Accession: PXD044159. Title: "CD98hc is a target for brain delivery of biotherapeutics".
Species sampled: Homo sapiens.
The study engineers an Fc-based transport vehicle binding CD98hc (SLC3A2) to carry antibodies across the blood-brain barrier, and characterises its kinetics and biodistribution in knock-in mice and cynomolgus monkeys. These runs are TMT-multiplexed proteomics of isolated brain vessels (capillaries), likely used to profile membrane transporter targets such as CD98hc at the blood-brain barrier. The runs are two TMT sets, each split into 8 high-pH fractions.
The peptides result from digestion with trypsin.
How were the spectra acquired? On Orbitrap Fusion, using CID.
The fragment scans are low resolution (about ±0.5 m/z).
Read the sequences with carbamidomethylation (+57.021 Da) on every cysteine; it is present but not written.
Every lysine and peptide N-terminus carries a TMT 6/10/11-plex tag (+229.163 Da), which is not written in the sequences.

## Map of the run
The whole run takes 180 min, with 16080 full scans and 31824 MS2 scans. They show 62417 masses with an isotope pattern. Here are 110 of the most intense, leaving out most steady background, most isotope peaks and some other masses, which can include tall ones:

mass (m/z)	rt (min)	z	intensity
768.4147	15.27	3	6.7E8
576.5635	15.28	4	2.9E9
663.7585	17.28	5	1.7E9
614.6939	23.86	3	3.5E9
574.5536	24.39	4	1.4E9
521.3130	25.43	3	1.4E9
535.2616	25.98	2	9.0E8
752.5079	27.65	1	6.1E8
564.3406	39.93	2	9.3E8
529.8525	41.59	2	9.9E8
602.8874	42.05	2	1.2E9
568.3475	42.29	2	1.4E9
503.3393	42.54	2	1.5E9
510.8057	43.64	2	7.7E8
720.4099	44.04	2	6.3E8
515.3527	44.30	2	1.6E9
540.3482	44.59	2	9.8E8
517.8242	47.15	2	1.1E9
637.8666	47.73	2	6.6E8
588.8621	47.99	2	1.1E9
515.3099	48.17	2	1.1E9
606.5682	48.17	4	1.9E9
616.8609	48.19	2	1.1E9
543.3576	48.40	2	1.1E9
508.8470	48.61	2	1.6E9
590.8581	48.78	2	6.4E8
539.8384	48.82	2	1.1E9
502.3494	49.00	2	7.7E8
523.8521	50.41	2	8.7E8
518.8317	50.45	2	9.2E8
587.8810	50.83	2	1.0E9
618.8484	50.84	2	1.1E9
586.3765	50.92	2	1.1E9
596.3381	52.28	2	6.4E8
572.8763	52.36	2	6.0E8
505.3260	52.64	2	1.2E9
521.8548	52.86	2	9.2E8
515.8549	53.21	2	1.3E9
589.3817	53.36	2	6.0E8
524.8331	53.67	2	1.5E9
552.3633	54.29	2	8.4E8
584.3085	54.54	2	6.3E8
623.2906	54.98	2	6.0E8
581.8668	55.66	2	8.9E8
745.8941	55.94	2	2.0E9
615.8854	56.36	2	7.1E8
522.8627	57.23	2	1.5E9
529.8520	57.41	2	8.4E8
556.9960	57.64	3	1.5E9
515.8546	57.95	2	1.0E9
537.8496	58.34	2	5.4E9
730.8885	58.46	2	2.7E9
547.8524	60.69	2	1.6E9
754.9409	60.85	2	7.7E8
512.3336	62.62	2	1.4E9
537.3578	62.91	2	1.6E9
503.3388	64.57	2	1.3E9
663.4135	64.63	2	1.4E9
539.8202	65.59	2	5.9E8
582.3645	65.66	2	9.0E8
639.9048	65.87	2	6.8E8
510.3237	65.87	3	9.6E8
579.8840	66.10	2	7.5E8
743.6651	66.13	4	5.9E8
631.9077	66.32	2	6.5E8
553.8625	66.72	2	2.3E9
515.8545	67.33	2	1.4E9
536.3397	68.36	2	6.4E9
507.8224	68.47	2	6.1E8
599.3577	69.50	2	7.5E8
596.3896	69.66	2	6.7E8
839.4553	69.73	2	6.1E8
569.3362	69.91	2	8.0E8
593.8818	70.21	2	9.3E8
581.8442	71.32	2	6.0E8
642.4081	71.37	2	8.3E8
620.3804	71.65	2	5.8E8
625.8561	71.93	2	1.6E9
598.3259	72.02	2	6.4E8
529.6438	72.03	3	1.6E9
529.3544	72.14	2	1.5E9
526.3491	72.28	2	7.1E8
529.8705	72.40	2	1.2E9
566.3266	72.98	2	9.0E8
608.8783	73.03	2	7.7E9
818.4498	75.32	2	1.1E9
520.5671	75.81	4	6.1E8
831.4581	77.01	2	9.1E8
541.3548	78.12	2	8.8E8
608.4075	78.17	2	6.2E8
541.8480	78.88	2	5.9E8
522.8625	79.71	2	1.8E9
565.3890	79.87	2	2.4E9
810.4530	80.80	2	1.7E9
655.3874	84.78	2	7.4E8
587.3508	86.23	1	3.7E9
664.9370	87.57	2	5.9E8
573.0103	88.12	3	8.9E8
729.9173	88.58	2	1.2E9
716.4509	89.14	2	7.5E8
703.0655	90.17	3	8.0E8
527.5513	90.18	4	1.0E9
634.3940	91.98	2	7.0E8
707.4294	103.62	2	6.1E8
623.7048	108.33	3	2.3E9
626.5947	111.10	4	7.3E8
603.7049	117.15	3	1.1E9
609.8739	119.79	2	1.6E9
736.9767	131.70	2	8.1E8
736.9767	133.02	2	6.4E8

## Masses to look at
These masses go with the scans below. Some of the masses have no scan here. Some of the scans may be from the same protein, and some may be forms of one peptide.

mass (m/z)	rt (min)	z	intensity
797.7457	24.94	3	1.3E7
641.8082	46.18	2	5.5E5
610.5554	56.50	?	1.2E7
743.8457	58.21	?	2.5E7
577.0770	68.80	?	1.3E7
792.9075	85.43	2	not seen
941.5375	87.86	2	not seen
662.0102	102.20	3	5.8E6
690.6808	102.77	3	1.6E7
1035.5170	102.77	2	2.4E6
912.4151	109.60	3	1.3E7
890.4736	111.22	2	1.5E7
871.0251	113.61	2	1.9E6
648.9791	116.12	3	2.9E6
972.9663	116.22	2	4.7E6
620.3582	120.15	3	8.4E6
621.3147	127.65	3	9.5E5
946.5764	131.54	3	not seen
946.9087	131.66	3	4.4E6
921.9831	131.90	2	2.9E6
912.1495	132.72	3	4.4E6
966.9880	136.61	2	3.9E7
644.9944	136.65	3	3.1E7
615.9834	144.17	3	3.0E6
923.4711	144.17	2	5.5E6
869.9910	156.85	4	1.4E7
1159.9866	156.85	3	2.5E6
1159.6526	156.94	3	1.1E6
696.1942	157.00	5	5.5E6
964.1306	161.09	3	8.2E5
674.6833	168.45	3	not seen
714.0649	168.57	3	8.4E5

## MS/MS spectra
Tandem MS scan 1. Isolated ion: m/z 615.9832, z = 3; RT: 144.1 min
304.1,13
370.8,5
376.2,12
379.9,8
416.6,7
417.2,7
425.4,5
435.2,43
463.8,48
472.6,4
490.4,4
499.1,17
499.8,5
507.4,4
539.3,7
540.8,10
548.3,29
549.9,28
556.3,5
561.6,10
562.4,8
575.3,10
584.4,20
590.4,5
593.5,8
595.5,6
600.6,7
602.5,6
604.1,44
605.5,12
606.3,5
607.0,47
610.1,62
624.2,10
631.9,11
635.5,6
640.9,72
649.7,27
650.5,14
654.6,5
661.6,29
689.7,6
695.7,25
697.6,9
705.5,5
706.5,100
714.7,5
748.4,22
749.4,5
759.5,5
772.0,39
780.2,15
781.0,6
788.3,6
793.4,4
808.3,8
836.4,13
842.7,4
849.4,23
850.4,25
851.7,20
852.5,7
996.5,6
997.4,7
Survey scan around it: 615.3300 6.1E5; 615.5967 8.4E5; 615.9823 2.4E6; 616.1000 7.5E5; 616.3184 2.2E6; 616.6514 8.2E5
Leading candidate: FGGGTGSGFTSLLMER
ID confidence: 0.99
Assignments: y2 at 304.1, y3 at 435.2, y6 at 748.4, y7 at 849.4, y8 at 996.5, b7 at 793.4, b8 at 850.4, b9 at 997.4, b10(2+) at 549.9, b11(2+) at 593.5, b13(2+) at 706.5, b14(2+) at 772.0, b15(2+) at 836.4, b10-H2O(2+) at 540.8, b11-H2O(2+) at 584.4, y8(2+) or b9(2+) at 499.1, y4 or b4 at 548.3, b12-H2O(2+) or y12-H2O(2+) at 640.9, y12(2+) or b12(2+) at 649.7, p-H2O(3+) at 610.1, y6+i at 749.4

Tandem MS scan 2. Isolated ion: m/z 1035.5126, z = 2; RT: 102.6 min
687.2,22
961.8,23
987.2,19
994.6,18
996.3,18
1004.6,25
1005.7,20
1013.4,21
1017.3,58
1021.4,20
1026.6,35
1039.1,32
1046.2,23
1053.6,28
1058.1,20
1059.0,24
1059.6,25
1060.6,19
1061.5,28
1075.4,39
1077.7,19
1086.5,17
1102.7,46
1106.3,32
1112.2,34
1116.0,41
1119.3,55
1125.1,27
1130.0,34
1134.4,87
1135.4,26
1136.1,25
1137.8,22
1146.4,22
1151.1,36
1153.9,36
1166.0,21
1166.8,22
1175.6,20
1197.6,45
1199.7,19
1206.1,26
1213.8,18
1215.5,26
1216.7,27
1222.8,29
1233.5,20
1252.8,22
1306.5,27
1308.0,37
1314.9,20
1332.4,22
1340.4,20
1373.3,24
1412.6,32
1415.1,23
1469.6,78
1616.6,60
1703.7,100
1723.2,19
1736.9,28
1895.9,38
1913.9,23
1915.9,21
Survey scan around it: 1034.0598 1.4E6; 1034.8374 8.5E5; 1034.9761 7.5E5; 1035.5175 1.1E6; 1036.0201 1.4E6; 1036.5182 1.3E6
Leading candidate: HSFGGGTGSGFTSLLMER
ID confidence: 0.85
Alternative assignments: something else (prob. 0.15)
Assignments: y8 at 996.3, y9 at 1053.6, y11 at 1197.6, y14 at 1412.6, y15 at 1469.6, y16 at 1616.6, y17 at 1703.7, b9 at 1017.3, b17 at 1895.9, a5 at 687.2, p-H2O(2+) at 1026.6

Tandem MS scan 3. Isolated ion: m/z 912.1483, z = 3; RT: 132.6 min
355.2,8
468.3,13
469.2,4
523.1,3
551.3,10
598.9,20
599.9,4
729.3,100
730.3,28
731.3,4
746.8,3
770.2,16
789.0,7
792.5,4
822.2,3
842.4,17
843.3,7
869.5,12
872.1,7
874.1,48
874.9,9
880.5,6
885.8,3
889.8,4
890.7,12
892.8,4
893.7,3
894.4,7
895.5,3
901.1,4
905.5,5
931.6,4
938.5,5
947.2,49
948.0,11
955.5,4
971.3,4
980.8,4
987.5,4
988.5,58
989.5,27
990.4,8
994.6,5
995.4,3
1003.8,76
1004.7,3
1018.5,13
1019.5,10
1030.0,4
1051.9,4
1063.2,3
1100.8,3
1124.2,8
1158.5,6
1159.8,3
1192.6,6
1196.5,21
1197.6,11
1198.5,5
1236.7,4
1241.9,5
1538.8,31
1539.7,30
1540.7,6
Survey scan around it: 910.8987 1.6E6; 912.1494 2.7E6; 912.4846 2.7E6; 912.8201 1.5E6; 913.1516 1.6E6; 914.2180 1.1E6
Leading candidate: GPTGIEGFP[Oxidation]GPP[Oxidation]GLP[Oxidation]GAIIPGQTGNR
ID confidence: 0.35
Alternative assignments: something else (prob. 0.65)
Assignments: y7 at 729.3, y8 at 842.4, y9 at 955.5, y12 at 1196.5, y12(2+) at 598.9, y16(2+) at 789.0, y18(2+) at 874.1, b8 at 988.5, b9(2+) at 551.3, b10 at 1158.5, b14 at 1538.8, b14(2+) at 770.2, b17(2+) at 890.7, b18(2+) at 947.2, b19(2+) at 1003.8, b19-H2O(2+) at 994.6, y7+i at 730.3, y8+i at 843.3, b8+i at 989.5, y12+i at 1197.6, b14+i at 1539.7

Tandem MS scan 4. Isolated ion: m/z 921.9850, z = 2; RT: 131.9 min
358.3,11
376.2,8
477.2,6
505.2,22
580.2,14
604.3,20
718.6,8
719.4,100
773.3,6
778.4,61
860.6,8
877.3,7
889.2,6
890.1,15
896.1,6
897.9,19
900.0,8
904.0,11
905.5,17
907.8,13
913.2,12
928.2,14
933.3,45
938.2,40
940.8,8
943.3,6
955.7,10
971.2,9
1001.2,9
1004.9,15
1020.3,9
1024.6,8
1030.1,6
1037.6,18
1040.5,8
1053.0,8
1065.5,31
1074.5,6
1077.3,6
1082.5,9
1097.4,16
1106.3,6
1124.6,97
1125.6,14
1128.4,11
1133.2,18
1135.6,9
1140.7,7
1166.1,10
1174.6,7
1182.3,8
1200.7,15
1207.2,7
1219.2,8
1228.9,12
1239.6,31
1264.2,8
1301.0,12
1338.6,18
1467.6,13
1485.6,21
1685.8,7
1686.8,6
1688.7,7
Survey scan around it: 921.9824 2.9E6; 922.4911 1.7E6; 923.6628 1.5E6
Leading candidate: QFVDWCPTGFK
ID confidence: 0.99
Assignments: y1 at 376.2, y3 at 580.2, y5 at 778.4, y7 at 1124.6, y8 at 1239.6, y9 at 1338.6, y10 at 1485.6, b1 at 358.3, b2 at 505.2, b3 at 604.3, b4 at 719.4, b5 at 905.5, b6 at 1065.5, b10 at 1467.6, a2 at 477.2, p-H2O(2+) at 913.2, y7+i at 1125.6

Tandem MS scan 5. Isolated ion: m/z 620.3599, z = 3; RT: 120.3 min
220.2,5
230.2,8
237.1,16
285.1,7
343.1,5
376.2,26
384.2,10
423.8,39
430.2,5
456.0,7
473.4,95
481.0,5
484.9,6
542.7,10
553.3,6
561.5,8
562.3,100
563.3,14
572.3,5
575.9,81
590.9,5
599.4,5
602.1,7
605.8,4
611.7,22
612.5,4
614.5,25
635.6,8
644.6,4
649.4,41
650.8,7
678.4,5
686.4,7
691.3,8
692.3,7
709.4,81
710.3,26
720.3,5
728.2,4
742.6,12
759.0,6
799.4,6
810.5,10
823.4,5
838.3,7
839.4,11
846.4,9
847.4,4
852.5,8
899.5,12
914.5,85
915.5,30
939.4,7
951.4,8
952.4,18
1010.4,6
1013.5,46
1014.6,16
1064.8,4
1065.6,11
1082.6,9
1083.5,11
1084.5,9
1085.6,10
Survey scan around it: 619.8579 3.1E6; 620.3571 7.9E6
Leading candidate: ITQNLDVHFWK
ID confidence: 0.99
Assignments: y1 at 376.2, y2 at 562.3, y3 at 709.4, y4 at 846.4, y4(2+) at 423.8, y5(2+) at 473.4, y8(2+) at 644.6, y10(2+) at 759.0, b1 at 343.1, b3 at 572.3, b4 at 686.4, b5 at 799.4, b6 at 914.5, b7 at 1013.5, b8(2+) at 575.9, b9(2+) at 649.4, b10(2+) at 742.6, y3-H2O at 691.3, p-H2O(3+) at 614.5, y2+i at 563.3, y3+i at 710.3, y4+i at 847.4, b6+i at 915.5, b7+i at 1014.6

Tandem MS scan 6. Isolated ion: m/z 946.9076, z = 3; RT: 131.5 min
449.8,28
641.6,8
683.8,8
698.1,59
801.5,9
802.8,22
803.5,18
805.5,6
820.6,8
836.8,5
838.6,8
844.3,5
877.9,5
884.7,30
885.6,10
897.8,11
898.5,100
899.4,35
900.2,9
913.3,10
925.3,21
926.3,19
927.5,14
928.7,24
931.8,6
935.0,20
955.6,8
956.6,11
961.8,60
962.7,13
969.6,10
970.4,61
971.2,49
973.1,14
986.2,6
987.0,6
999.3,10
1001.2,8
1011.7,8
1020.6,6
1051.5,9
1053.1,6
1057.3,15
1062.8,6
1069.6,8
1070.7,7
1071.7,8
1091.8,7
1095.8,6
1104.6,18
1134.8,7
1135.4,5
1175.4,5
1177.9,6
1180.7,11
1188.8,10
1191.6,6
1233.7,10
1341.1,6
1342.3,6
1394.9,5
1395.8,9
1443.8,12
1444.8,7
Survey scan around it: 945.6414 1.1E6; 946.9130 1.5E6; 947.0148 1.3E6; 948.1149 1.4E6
Leading candidate: QLVKPEQLPIYTAPPLQSK selected as M+1
ID confidence: 0.90
Assignments: y5 at 801.5, y6 at 898.5, y6(2+) at 449.8, y7 at 969.6, y9 at 1233.7, y11 at 1443.8, y16(2+) at 1134.8, b7(2+) at 641.6, b8 at 1394.9, b8(2+) at 698.1, b10(2+) at 802.8, b11(2+) at 884.7, b12(2+) at 935.0, b13(2+) at 970.4, b13-H2O(2+) at 961.8, y6+i at 899.4, y11+i at 1444.8

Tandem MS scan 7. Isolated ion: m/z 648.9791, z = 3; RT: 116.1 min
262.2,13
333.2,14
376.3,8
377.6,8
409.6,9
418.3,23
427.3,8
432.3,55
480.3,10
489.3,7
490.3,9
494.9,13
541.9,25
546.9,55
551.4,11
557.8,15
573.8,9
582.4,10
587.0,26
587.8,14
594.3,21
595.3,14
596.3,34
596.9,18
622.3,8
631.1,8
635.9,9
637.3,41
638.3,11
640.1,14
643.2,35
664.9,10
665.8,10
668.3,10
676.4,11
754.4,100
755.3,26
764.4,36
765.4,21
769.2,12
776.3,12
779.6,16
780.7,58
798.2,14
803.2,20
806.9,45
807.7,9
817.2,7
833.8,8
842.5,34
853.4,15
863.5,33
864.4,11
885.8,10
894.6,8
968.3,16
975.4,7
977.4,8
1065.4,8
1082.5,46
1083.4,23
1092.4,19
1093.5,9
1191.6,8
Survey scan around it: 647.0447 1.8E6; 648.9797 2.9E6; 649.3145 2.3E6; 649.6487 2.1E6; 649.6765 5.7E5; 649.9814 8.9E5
Leading candidate: LFCNVNDVCNFASR
ID confidence: 0.99
Assignments: y2 at 262.2, y3 at 333.2, y4 at 480.3, y5 at 594.3, y6 at 754.4, y6(2+) at 377.6, y7 at 853.4, y7(2+) at 427.3, y8 at 968.3, y9 at 1082.5, y9(2+) at 541.9, b2 at 490.3, b4 at 764.4, b5 at 863.5, b5(2+) at 432.3, b6 at 977.4, b6(2+) at 489.3, b7 at 1092.4, b7(2+) at 546.9, b8 at 1191.6, b8(2+) at 596.3, b9(2+) at 676.4, b11(2+) at 806.9, b12(2+) at 842.5, b13(2+) at 885.8, y9-NH3 at 1065.4, y10-H2O(2+) at 582.4, a3 at 622.3, p-H2O(3+) at 643.2, y6+i at 755.3, b4+i at 765.4, b5+i at 864.4, y9+i at 1083.4, b7+i at 1093.5

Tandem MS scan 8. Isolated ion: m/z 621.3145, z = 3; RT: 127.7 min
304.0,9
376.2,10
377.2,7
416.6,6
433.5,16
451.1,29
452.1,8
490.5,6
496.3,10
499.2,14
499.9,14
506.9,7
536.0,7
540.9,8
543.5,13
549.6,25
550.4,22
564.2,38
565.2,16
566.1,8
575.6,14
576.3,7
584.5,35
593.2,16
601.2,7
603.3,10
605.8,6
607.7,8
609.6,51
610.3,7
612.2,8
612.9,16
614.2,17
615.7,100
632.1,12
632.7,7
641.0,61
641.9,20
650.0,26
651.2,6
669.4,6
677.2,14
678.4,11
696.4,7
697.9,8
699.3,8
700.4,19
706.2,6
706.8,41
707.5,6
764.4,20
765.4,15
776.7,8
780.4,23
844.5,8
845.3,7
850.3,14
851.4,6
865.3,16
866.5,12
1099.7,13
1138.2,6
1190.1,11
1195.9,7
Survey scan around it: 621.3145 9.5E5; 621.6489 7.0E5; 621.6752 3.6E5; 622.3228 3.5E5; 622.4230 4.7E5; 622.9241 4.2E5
Compared with scan 1, this peptide measures about 15.99 Da heavier. The peaks in common include that scan's b8, b10(2+), b11(2+), b13(2+) and y2. Moved by the same mass, divided by the ion's charge: scan 1's b14(2+) to 780.4, b15(2+) to 844.5, y3 to 451.1, y6 to 764.4, y7 to 865.3.
Leading candidate: FGGGTGSGFTSLLM[Oxidation]ER
ID confidence: 0.99
Assignments: y2 at 304.0, y3 at 451.1, y4 at 564.2, y5 at 677.2, y6 at 764.4, y7 at 865.3, y8(2+) at 506.9, b8 at 850.3, b9(2+) at 499.2, b10(2+) at 549.6, b11(2+) at 593.2, b12(2+) at 650.0, b13(2+) at 706.8, b14(2+) at 780.4, b15(2+) at 844.5, b11-H2O(2+) at 584.5, b12-H2O(2+) at 641.0, y3+i at 452.1, y4+i at 565.2, b8+i at 851.4

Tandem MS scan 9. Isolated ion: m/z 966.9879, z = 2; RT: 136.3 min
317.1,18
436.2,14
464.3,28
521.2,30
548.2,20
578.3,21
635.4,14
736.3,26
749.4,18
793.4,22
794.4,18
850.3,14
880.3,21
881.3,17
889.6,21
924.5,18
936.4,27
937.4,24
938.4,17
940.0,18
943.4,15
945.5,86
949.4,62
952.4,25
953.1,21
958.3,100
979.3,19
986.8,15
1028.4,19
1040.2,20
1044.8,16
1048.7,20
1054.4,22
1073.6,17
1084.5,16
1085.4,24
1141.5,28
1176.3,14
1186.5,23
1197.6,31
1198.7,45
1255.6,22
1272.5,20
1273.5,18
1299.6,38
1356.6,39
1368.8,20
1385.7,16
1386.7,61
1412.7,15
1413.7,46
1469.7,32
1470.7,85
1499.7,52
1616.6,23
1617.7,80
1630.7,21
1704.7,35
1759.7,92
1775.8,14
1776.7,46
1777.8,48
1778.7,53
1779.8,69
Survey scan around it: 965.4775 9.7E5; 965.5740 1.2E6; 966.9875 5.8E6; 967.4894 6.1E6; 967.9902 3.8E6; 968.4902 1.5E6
Against scan 2, the neutral mass is about 137.05 Da lighter. The peaks in common include that scan's y11, y14, y15 and y16. Shifted by that mass: scan 2's b9 to 880.3 (b8 here).
Leading candidate: SFGGGTGSGFTSLLMER
ID confidence: 0.99
Assignments: y4 at 548.2, y11 at 1197.6, y14 at 1412.7, y15 at 1469.7, y16 at 1616.6, b1 at 317.1, b2 at 464.3, b3 at 521.2, b4 at 578.3, b5 at 635.4, b6 at 736.3, b7 at 793.4, b8 at 880.3, b10 at 1084.5, b12 at 1272.5, b13 at 1385.7, a2 at 436.2, p-H2O(2+) at 958.3, b12+i at 1273.5

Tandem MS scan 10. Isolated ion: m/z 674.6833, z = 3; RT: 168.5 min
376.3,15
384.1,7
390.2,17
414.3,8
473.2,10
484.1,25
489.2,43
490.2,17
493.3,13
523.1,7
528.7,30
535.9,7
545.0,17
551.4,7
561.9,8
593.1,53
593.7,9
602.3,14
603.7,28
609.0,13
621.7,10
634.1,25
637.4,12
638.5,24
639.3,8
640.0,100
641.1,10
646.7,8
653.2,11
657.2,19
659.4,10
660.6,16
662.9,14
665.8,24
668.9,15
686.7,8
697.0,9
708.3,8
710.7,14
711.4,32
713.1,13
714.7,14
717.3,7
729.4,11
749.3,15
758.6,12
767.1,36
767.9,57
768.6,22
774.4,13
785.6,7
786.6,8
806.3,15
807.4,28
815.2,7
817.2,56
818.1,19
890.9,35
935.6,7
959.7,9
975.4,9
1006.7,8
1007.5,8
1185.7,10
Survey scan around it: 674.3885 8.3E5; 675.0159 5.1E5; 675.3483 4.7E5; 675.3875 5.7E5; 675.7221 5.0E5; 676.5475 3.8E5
Leading candidate: LADQCTGLQGFLVFHS
ID confidence: 0.99
Assignments: y3 at 390.2, y4 at 489.2, y5 at 602.3, y6 at 749.3, y7 at 806.3, y11(2+) at 603.7, b2 at 414.3, b7 at 975.4, b9(2+) at 609.0, b10(2+) at 637.4, b12(2+) at 767.1, b13(2+) at 817.2, b14(2+) at 890.9, b8-H2O(2+) at 535.9, p-H2O(3+) at 668.9, y4+i at 490.2

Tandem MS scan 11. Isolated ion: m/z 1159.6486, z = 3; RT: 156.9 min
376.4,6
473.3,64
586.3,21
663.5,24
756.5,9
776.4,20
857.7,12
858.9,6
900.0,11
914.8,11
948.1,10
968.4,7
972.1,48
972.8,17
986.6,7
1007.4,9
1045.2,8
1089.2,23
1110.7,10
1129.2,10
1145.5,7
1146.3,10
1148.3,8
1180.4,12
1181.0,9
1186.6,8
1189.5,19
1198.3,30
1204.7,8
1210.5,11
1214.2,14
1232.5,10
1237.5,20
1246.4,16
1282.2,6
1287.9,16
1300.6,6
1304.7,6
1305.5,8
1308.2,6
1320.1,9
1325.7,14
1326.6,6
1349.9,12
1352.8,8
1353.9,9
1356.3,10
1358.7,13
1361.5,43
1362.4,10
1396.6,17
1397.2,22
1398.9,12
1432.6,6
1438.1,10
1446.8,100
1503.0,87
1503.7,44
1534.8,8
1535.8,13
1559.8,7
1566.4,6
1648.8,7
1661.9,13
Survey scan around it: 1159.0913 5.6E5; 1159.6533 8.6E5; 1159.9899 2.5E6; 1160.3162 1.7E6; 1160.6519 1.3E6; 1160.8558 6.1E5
Leading candidate: IQFHNVKPEYLDAYNSLTEAVLPK
ID confidence: 0.99
Assignments: y1 at 376.4, y2 at 473.3, y3 at 586.3, y5 at 756.5, y7 at 986.6, y9 at 1186.6, y10 at 1300.6, y19(2+) at 1304.7, y22(2+) at 1503.7, b6 at 968.4, b7 at 1325.7, b7(2+) at 663.5, b9(2+) at 776.4, b11(2+) at 914.8, b12(2+) at 972.1, b13(2+) at 1007.4, b14(2+) at 1089.2, b15(2+) at 1146.3, b16(2+) at 1189.5, b20(2+) at 1397.2, b22(2+) at 1503.0, b16-NH3(2+) or b16-H2O(2+) at 1181.0, b17-NH3(2+) or b17-H2O(2+) at 1237.5, b19(2+) or y20(2+) at 1361.5, b7+i at 1326.6

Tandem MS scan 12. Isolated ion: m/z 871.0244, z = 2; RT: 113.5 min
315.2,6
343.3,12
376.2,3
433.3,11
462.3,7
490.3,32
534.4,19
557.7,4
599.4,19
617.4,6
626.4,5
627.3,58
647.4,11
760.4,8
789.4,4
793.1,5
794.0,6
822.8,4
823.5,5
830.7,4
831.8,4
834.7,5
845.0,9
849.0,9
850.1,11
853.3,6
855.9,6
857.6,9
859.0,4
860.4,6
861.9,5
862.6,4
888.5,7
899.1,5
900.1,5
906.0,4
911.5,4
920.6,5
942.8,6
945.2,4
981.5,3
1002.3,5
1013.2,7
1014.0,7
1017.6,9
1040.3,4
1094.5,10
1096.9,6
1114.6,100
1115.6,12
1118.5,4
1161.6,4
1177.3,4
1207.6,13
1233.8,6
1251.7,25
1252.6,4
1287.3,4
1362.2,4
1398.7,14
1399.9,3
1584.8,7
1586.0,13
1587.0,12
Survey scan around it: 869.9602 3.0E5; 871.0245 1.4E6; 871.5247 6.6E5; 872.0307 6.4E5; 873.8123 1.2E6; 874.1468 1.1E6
Leading candidate: LFHPEQLITGK
ID confidence: 0.70
Alternative assignments: IFHPEQLITGK (prob. 0.25)
The sequence fits with Ile and with Leu.
Assignments (first sequence): y1 at 376.2, y2 at 433.3, y3 at 534.4, y4 at 647.4, y5 at 760.4, y6 at 888.5, y7 at 1017.6, y8 at 1114.6, y8(2+) at 557.7, y9 at 1251.7, y9(2+) at 626.4, y10 at 1398.7, b1 at 343.3, b2 at 490.3, b3 at 627.3, b5 at 853.3, b6 at 981.5, b7 at 1094.5, b8 at 1207.6, y9-H2O at 1233.8, a1 at 315.2, a2 at 462.3, a3 at 599.4, y8+i at 1115.6, y9+i at 1252.6, y10+i at 1399.9

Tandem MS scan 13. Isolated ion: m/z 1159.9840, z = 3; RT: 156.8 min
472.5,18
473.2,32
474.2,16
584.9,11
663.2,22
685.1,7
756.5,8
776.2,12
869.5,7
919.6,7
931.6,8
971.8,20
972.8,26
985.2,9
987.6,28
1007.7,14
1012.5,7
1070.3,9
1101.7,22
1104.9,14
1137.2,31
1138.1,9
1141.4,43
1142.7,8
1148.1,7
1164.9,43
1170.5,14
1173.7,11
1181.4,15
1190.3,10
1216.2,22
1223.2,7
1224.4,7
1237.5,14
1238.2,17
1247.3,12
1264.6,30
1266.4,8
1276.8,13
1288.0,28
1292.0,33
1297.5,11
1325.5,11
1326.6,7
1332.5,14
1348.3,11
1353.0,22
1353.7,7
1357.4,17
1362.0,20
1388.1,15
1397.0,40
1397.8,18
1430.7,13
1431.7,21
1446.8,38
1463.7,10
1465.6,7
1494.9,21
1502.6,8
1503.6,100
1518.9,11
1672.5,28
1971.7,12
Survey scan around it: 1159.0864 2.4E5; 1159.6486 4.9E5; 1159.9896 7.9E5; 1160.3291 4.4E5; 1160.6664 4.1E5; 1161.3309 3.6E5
Relative to scan 11, this peptide measures about 1.01 Da heavier. Shared peaks include that scan's b12(2+), b13(2+), b20(2+), y2 and y5.
Leading candidate: IQFHNVKPEYLDAYN[Deamidated]SLTEAVLPK
ID confidence: 0.50
Alternative assignments: IQFHNVKPEYLDAYNSLTEAVLPK selected as M+1 (prob. 0.25); something else (prob. 0.25)
Assignments (first sequence): y2 at 473.2, y5 at 756.5, y21(2+) at 1430.7, b5 at 869.5, b12(2+) at 971.8, b13(2+) at 1007.7, b16(2+) at 1190.3, b18(2+) at 1297.5, b19(2+) at 1362.0, b20(2+) at 1397.0, b21(2+) at 1446.8, b22(2+) at 1503.6, y12-NH3 at 1518.9

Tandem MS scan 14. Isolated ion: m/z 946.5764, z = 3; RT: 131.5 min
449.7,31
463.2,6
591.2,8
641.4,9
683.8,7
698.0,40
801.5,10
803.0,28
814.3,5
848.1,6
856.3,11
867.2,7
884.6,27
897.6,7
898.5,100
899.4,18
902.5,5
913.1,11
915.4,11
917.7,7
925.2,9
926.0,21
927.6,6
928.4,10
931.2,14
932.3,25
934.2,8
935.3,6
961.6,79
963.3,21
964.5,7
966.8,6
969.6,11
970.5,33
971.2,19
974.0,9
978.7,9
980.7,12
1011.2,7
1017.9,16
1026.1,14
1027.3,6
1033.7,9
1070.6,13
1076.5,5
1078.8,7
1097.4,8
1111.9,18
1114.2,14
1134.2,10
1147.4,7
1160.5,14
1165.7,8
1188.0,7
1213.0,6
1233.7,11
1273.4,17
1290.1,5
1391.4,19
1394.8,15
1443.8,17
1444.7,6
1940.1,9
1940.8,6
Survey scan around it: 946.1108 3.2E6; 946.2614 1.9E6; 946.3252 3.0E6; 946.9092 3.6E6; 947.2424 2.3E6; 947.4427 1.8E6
Leading candidate: QLVKPEQLPIYTAPPLQSK
ID confidence: 0.99
Assignments: y2 at 463.2, y3 at 591.2, y5 at 801.5, y6 at 898.5, y6(2+) at 449.7, y7 at 969.6, y8 at 1070.6, y9 at 1233.7, y11 at 1443.8, b4 at 927.6, b7(2+) at 641.4, b8 at 1394.8, b8(2+) at 698.0, b10(2+) at 803.0, b11(2+) at 884.6, b13 at 1940.1, b13(2+) at 970.5, b17(2+) at 1188.0, b12-H2O(2+) at 926.0, b13-H2O(2+) at 961.6, y6+i at 899.4, y11+i at 1444.7

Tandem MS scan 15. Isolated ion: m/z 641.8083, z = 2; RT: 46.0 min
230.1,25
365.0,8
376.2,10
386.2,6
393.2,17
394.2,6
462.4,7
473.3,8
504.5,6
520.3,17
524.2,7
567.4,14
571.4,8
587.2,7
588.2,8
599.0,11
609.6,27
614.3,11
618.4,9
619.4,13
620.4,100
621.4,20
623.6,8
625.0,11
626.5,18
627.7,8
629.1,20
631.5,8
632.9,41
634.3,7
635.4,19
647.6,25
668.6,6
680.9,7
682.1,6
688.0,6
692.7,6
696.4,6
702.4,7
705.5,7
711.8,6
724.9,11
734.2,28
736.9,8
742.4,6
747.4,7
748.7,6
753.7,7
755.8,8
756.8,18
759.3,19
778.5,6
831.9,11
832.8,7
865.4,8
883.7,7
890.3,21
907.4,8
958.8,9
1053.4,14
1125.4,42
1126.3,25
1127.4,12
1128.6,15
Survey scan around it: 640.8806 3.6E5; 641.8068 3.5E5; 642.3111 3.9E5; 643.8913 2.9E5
Leading candidate: no reliable match

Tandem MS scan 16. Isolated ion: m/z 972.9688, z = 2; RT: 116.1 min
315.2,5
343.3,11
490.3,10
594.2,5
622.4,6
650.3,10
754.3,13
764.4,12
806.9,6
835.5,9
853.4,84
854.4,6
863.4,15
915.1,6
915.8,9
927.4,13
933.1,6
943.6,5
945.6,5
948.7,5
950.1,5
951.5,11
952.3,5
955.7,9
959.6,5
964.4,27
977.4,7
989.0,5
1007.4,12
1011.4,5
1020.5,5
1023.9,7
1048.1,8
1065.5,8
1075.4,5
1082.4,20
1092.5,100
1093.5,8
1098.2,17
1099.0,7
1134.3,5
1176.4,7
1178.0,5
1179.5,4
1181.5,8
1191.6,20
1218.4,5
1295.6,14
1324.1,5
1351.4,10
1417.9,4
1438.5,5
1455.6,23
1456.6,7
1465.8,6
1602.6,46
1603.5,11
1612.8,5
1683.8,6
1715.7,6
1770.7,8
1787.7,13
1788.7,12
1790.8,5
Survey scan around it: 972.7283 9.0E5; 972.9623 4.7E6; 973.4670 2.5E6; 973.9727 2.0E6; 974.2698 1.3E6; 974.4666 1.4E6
Same neutral mass as scan 7, at another charge and at about the same time. Recurring here: that scan's b5, b6, b7, b8, y5, y6, y7 and y9.
Leading candidate: LFCNVNDVCNFASR
ID confidence: 0.99
Assignments: y5 at 594.2, y6 at 754.3, y7 at 853.4, y9 at 1082.4, y10 at 1181.5, y11 at 1295.6, y12 at 1455.6, y13 at 1602.6, b1 at 343.3, b2 at 490.3, b3 at 650.3, b4 at 764.4, b5 at 863.4, b6 at 977.4, b7 at 1092.5, b8 at 1191.6, b10 at 1465.8, b11 at 1612.8, b12 at 1683.8, b13 at 1770.7, y9-NH3 at 1065.5, y12-NH3 at 1438.5, b7-NH3 at 1075.4, a1 at 315.2, a3 at 622.4, a5 at 835.5, y7+i at 854.4, b7+i at 1093.5, y12+i at 1456.6, y13+i at 1603.5

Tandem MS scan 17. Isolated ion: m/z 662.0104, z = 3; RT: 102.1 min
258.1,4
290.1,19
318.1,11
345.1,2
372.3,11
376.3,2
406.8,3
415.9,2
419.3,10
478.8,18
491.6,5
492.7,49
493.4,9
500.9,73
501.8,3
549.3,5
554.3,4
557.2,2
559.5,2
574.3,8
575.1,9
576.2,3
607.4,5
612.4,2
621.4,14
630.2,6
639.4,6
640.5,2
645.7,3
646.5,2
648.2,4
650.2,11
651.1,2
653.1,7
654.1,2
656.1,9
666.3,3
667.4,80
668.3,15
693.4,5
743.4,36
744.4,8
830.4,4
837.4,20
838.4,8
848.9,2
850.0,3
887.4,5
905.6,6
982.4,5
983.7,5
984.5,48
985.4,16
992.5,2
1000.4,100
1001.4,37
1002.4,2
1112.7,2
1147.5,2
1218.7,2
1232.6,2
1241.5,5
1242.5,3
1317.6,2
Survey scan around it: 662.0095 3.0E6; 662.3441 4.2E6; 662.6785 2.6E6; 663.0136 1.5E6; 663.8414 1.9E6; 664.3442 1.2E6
Leading candidate: GPP[Oxidation]GLP[Oxidation]GFP[Oxidation]GSP[Oxidation]GPMGIR
ID confidence: 0.70
Alternative assignments: something else (prob. 0.30)
Assignments: y3 at 345.1, y6 at 630.2, y7 at 743.4, y7(2+) at 372.3, y8 at 830.4, y8(2+) at 415.9, y9 at 887.4, y10 at 1000.4, y10(2+) at 500.9, y11 at 1147.5, y11(2+) at 574.3, y13 at 1317.6, b4 at 554.3, b5 at 667.4, b7 at 837.4, b7(2+) at 419.3, b8 at 984.5, b8(2+) at 492.7, b9(2+) at 549.3, b11 at 1241.5, b11(2+) at 621.4, b16(2+) at 848.9, b17(2+) at 905.6, y10-H2O at 982.4, y13-H2O(2+) at 650.2, a5 at 639.4, p-H2O(3+) at 656.1, b5+i at 668.3, b7+i at 838.4, b8+i at 985.4, y10+i at 1001.4, b11+i at 1242.5

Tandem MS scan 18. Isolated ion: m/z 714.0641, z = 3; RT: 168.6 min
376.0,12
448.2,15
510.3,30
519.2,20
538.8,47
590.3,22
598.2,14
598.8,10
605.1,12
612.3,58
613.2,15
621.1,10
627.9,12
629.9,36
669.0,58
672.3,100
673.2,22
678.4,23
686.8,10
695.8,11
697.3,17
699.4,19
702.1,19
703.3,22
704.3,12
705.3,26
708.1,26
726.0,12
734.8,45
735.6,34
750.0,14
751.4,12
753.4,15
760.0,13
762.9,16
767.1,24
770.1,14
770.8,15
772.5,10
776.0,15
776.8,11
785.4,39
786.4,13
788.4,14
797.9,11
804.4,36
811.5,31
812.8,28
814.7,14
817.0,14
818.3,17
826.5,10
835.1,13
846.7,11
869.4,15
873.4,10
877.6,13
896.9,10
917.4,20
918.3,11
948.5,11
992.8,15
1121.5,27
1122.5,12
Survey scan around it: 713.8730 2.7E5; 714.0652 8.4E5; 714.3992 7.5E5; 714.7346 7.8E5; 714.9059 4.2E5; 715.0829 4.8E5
Leading candidate: VVEDLPHGFLTLAALCR
ID confidence: 0.99
Assignments: y3 at 448.2, y4 at 519.2, y5 at 590.3, y6 at 703.3, y7 at 804.4, y8 at 917.4, y10 at 1121.5, y11(2+) at 629.9, y12(2+) at 678.4, y13(2+) at 734.8, b4 at 672.3, b5 at 785.4, b7(2+) at 510.3, b8(2+) at 538.8, b9(2+) at 612.3, b10(2+) at 669.0, b12(2+) at 776.0, b13(2+) at 811.5, p-H2O(3+) at 708.1, b4+i at 673.2, y6+i at 704.3, y8+i at 918.3, y10+i at 1122.5

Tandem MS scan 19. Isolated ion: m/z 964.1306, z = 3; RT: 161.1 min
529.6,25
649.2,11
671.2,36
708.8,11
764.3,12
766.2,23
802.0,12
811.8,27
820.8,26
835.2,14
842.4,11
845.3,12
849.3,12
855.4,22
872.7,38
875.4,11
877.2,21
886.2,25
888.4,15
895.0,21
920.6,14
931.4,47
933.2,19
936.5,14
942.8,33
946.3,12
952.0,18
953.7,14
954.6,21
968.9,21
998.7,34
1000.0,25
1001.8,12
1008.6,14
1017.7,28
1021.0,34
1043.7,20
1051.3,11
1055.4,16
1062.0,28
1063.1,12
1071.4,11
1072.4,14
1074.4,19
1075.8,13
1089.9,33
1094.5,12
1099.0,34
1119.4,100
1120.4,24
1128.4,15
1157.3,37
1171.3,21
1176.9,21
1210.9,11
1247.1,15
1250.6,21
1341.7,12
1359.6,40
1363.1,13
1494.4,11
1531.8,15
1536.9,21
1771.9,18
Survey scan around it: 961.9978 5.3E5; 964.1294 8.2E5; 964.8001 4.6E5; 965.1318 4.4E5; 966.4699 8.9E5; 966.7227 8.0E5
Leading candidate: NDYSYWLSTPALMPM[Oxidation]NM[Oxidation]APITGR
ID confidence: 0.90
Assignments: y8 at 875.4, y10 at 1119.4, y11 at 1250.6, y14 at 1531.8, b5 at 872.7, b9 at 1359.6, b11(2+) at 764.3, b12(2+) at 820.8, b13 at 1771.9, b15(2+) at 1008.6, b5-NH3 at 855.4, y10+i at 1120.4

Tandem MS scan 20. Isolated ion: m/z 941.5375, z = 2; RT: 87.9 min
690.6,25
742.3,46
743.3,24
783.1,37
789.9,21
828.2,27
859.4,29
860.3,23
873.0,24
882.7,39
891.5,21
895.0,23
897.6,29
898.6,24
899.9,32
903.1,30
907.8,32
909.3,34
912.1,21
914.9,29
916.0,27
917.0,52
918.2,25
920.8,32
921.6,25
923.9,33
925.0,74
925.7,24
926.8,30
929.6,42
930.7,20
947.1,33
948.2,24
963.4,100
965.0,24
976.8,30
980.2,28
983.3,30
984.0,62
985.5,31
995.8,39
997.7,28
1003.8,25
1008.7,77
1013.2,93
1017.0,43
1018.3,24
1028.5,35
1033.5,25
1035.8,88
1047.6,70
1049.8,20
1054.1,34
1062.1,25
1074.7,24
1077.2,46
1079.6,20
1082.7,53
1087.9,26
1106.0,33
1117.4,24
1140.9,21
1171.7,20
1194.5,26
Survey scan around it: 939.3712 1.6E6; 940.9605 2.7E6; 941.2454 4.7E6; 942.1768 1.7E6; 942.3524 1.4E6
Leading candidate: no reliable match

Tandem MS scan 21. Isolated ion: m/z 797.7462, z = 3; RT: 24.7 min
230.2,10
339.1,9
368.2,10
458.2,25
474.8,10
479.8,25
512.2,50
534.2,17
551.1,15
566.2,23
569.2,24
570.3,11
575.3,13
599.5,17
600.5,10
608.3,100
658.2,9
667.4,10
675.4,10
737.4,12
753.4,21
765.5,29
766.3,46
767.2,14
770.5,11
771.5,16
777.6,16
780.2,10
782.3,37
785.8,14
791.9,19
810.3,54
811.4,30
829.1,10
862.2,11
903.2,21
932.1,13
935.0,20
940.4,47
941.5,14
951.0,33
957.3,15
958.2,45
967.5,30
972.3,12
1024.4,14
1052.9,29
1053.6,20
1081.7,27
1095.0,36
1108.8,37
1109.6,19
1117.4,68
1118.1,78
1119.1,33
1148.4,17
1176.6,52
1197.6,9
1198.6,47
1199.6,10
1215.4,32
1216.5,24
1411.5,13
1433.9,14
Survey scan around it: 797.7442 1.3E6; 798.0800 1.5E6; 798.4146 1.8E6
Leading candidate: GPQGPSGPP[Oxidation]GVP[Oxidation]GSP[Oxidation]GSSRP[Oxidation]GLR
ID confidence: 0.70
Alternative assignments: something else (prob. 0.30)
Assignments: y4 at 458.2, y9(2+) at 479.8, y12 at 1215.4, y12(2+) at 608.3, y13(2+) at 658.2, y20(2+) at 940.4, b3 at 512.2, b4 at 569.2, b6 at 753.4, b7 at 810.3, b11 at 1176.6, b19(2+) at 967.5, b20(2+) at 1024.4, b22(2+) at 1108.8, y12-H2O at 1197.6, a7 or y16-H2O(2+) at 782.3, y22(2+) or b21(2+) at 1052.9, b4+i at 570.3, b7+i at 811.4, y12+i at 1216.5

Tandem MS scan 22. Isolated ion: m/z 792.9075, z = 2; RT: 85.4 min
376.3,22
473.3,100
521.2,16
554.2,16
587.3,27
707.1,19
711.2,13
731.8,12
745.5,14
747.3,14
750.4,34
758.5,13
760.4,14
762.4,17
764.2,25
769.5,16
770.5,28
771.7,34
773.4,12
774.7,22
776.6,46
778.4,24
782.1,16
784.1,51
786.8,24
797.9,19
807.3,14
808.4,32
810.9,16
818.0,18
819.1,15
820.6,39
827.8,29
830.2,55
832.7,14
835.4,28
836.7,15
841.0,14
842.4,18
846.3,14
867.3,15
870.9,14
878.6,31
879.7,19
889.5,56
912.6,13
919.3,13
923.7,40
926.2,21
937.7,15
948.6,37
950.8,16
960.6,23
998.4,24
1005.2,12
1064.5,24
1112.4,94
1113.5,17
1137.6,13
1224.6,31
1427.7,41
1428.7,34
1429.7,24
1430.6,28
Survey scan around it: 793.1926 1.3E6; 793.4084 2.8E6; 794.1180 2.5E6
Leading candidate: MCWQYNPK
ID confidence: 0.99
Assignments: y1 at 376.3, y2 at 473.3, y3 at 587.3, y4 at 750.4, y5 at 878.6, y6 at 1064.5, y7 at 1224.6, b2 at 521.2, b3 at 707.1, b4 at 835.4, b5 at 998.4, b6 at 1112.4, a4 at 807.3, p-H2O(2+) at 784.1, y5+i at 879.7, b6+i at 1113.5

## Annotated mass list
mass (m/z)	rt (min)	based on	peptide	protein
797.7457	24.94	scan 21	GPQGPSGPP[Oxidation]GVP[Oxidation]GSP[Oxidation]GSSRP[Oxidation]GLR (uncertain)	COL4A3, if the peptide is right
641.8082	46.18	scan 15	unknown	-
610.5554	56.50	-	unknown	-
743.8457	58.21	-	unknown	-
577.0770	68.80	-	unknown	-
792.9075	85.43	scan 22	MCWQYNPK	IGF1R
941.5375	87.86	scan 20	unknown	-
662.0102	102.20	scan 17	GPP[Oxidation]GLP[Oxidation]GFP[Oxidation]GSP[Oxidation]GPMGIR (uncertain)	COL4A3, if the peptide is right
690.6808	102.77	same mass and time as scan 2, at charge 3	HSFGGGTGSGFTSLLMER	TUBA1B (or a close relative)
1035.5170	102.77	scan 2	HSFGGGTGSGFTSLLMER	TUBA1B (or a close relative)
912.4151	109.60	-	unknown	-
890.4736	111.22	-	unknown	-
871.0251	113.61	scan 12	LFHPEQLITGK (I or L uncertain)	TUBA1B (or a close relative)
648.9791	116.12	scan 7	LFCNVNDVCNFASR	COL4A3
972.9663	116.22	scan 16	LFCNVNDVCNFASR	COL4A3
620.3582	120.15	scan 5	ITQNLDVHFWK	LIPE
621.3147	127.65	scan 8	FGGGTGSGFTSLLM[Oxidation]ER	TUBA1B (or a close relative)
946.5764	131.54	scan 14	QLVKPEQLPIYTAPPLQSK	APOOL
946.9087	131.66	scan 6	QLVKPEQLPIYTAPPLQSK selected as M+1	APOOL
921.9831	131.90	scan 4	QFVDWCPTGFK	TUBA1B (or a close relative)
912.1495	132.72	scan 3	GPTGIEGFP[Oxidation]GPP[Oxidation]GLP[Oxidation]GAIIPGQTGNR (only a guess)	COL4A3, if the peptide is right
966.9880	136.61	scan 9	SFGGGTGSGFTSLLMER	TUBA1B (or a close relative)
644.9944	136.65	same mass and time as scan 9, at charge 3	SFGGGTGSGFTSLLMER	TUBA1B (or a close relative)
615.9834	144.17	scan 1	FGGGTGSGFTSLLMER	TUBA1B (or a close relative)
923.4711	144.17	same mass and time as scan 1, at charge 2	FGGGTGSGFTSLLMER	TUBA1B (or a close relative)
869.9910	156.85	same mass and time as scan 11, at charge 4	IQFHNVKPEYLDAYNSLTEAVLPK	NIPSNAP1
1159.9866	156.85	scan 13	IQFHNVKPEYLDAYN[Deamidated]SLTEAVLPK (uncertain)	NIPSNAP1, if the peptide is right
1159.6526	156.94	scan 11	IQFHNVKPEYLDAYNSLTEAVLPK	NIPSNAP1
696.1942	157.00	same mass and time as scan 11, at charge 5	IQFHNVKPEYLDAYNSLTEAVLPK	NIPSNAP1
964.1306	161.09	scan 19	NDYSYWLSTPALMPM[Oxidation]NM[Oxidation]APITGR	COL4A3
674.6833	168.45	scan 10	LADQCTGLQGFLVFHS	TUBA1B (or a close relative)
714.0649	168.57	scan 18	VVEDLPHGFLTLAALCR	LIPE

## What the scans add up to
- Scans 1, 2, 4, 8, 9, 10 and 12: 6 peptides of Tubulin alpha-1B chain (TUBA1B, P68363). These scans cover residues 86-96, 125-156 and 342-352 of its 451 residues. Each could also come from a close relative.
- Scans 5 and 18: 2 peptides of Hormone-sensitive lipase (LIPE, Q05469). These scans cover residues 530-540 and 1018-1034 of its 1076 residues.
- Scans 7, 16 and 19: 2 peptides of Collagen alpha-3(IV) chain (COL4A3, Q01955). These scans cover residues 1503-1539 of its 1670 residues. Scans 3, 17 and 21 may belong here too.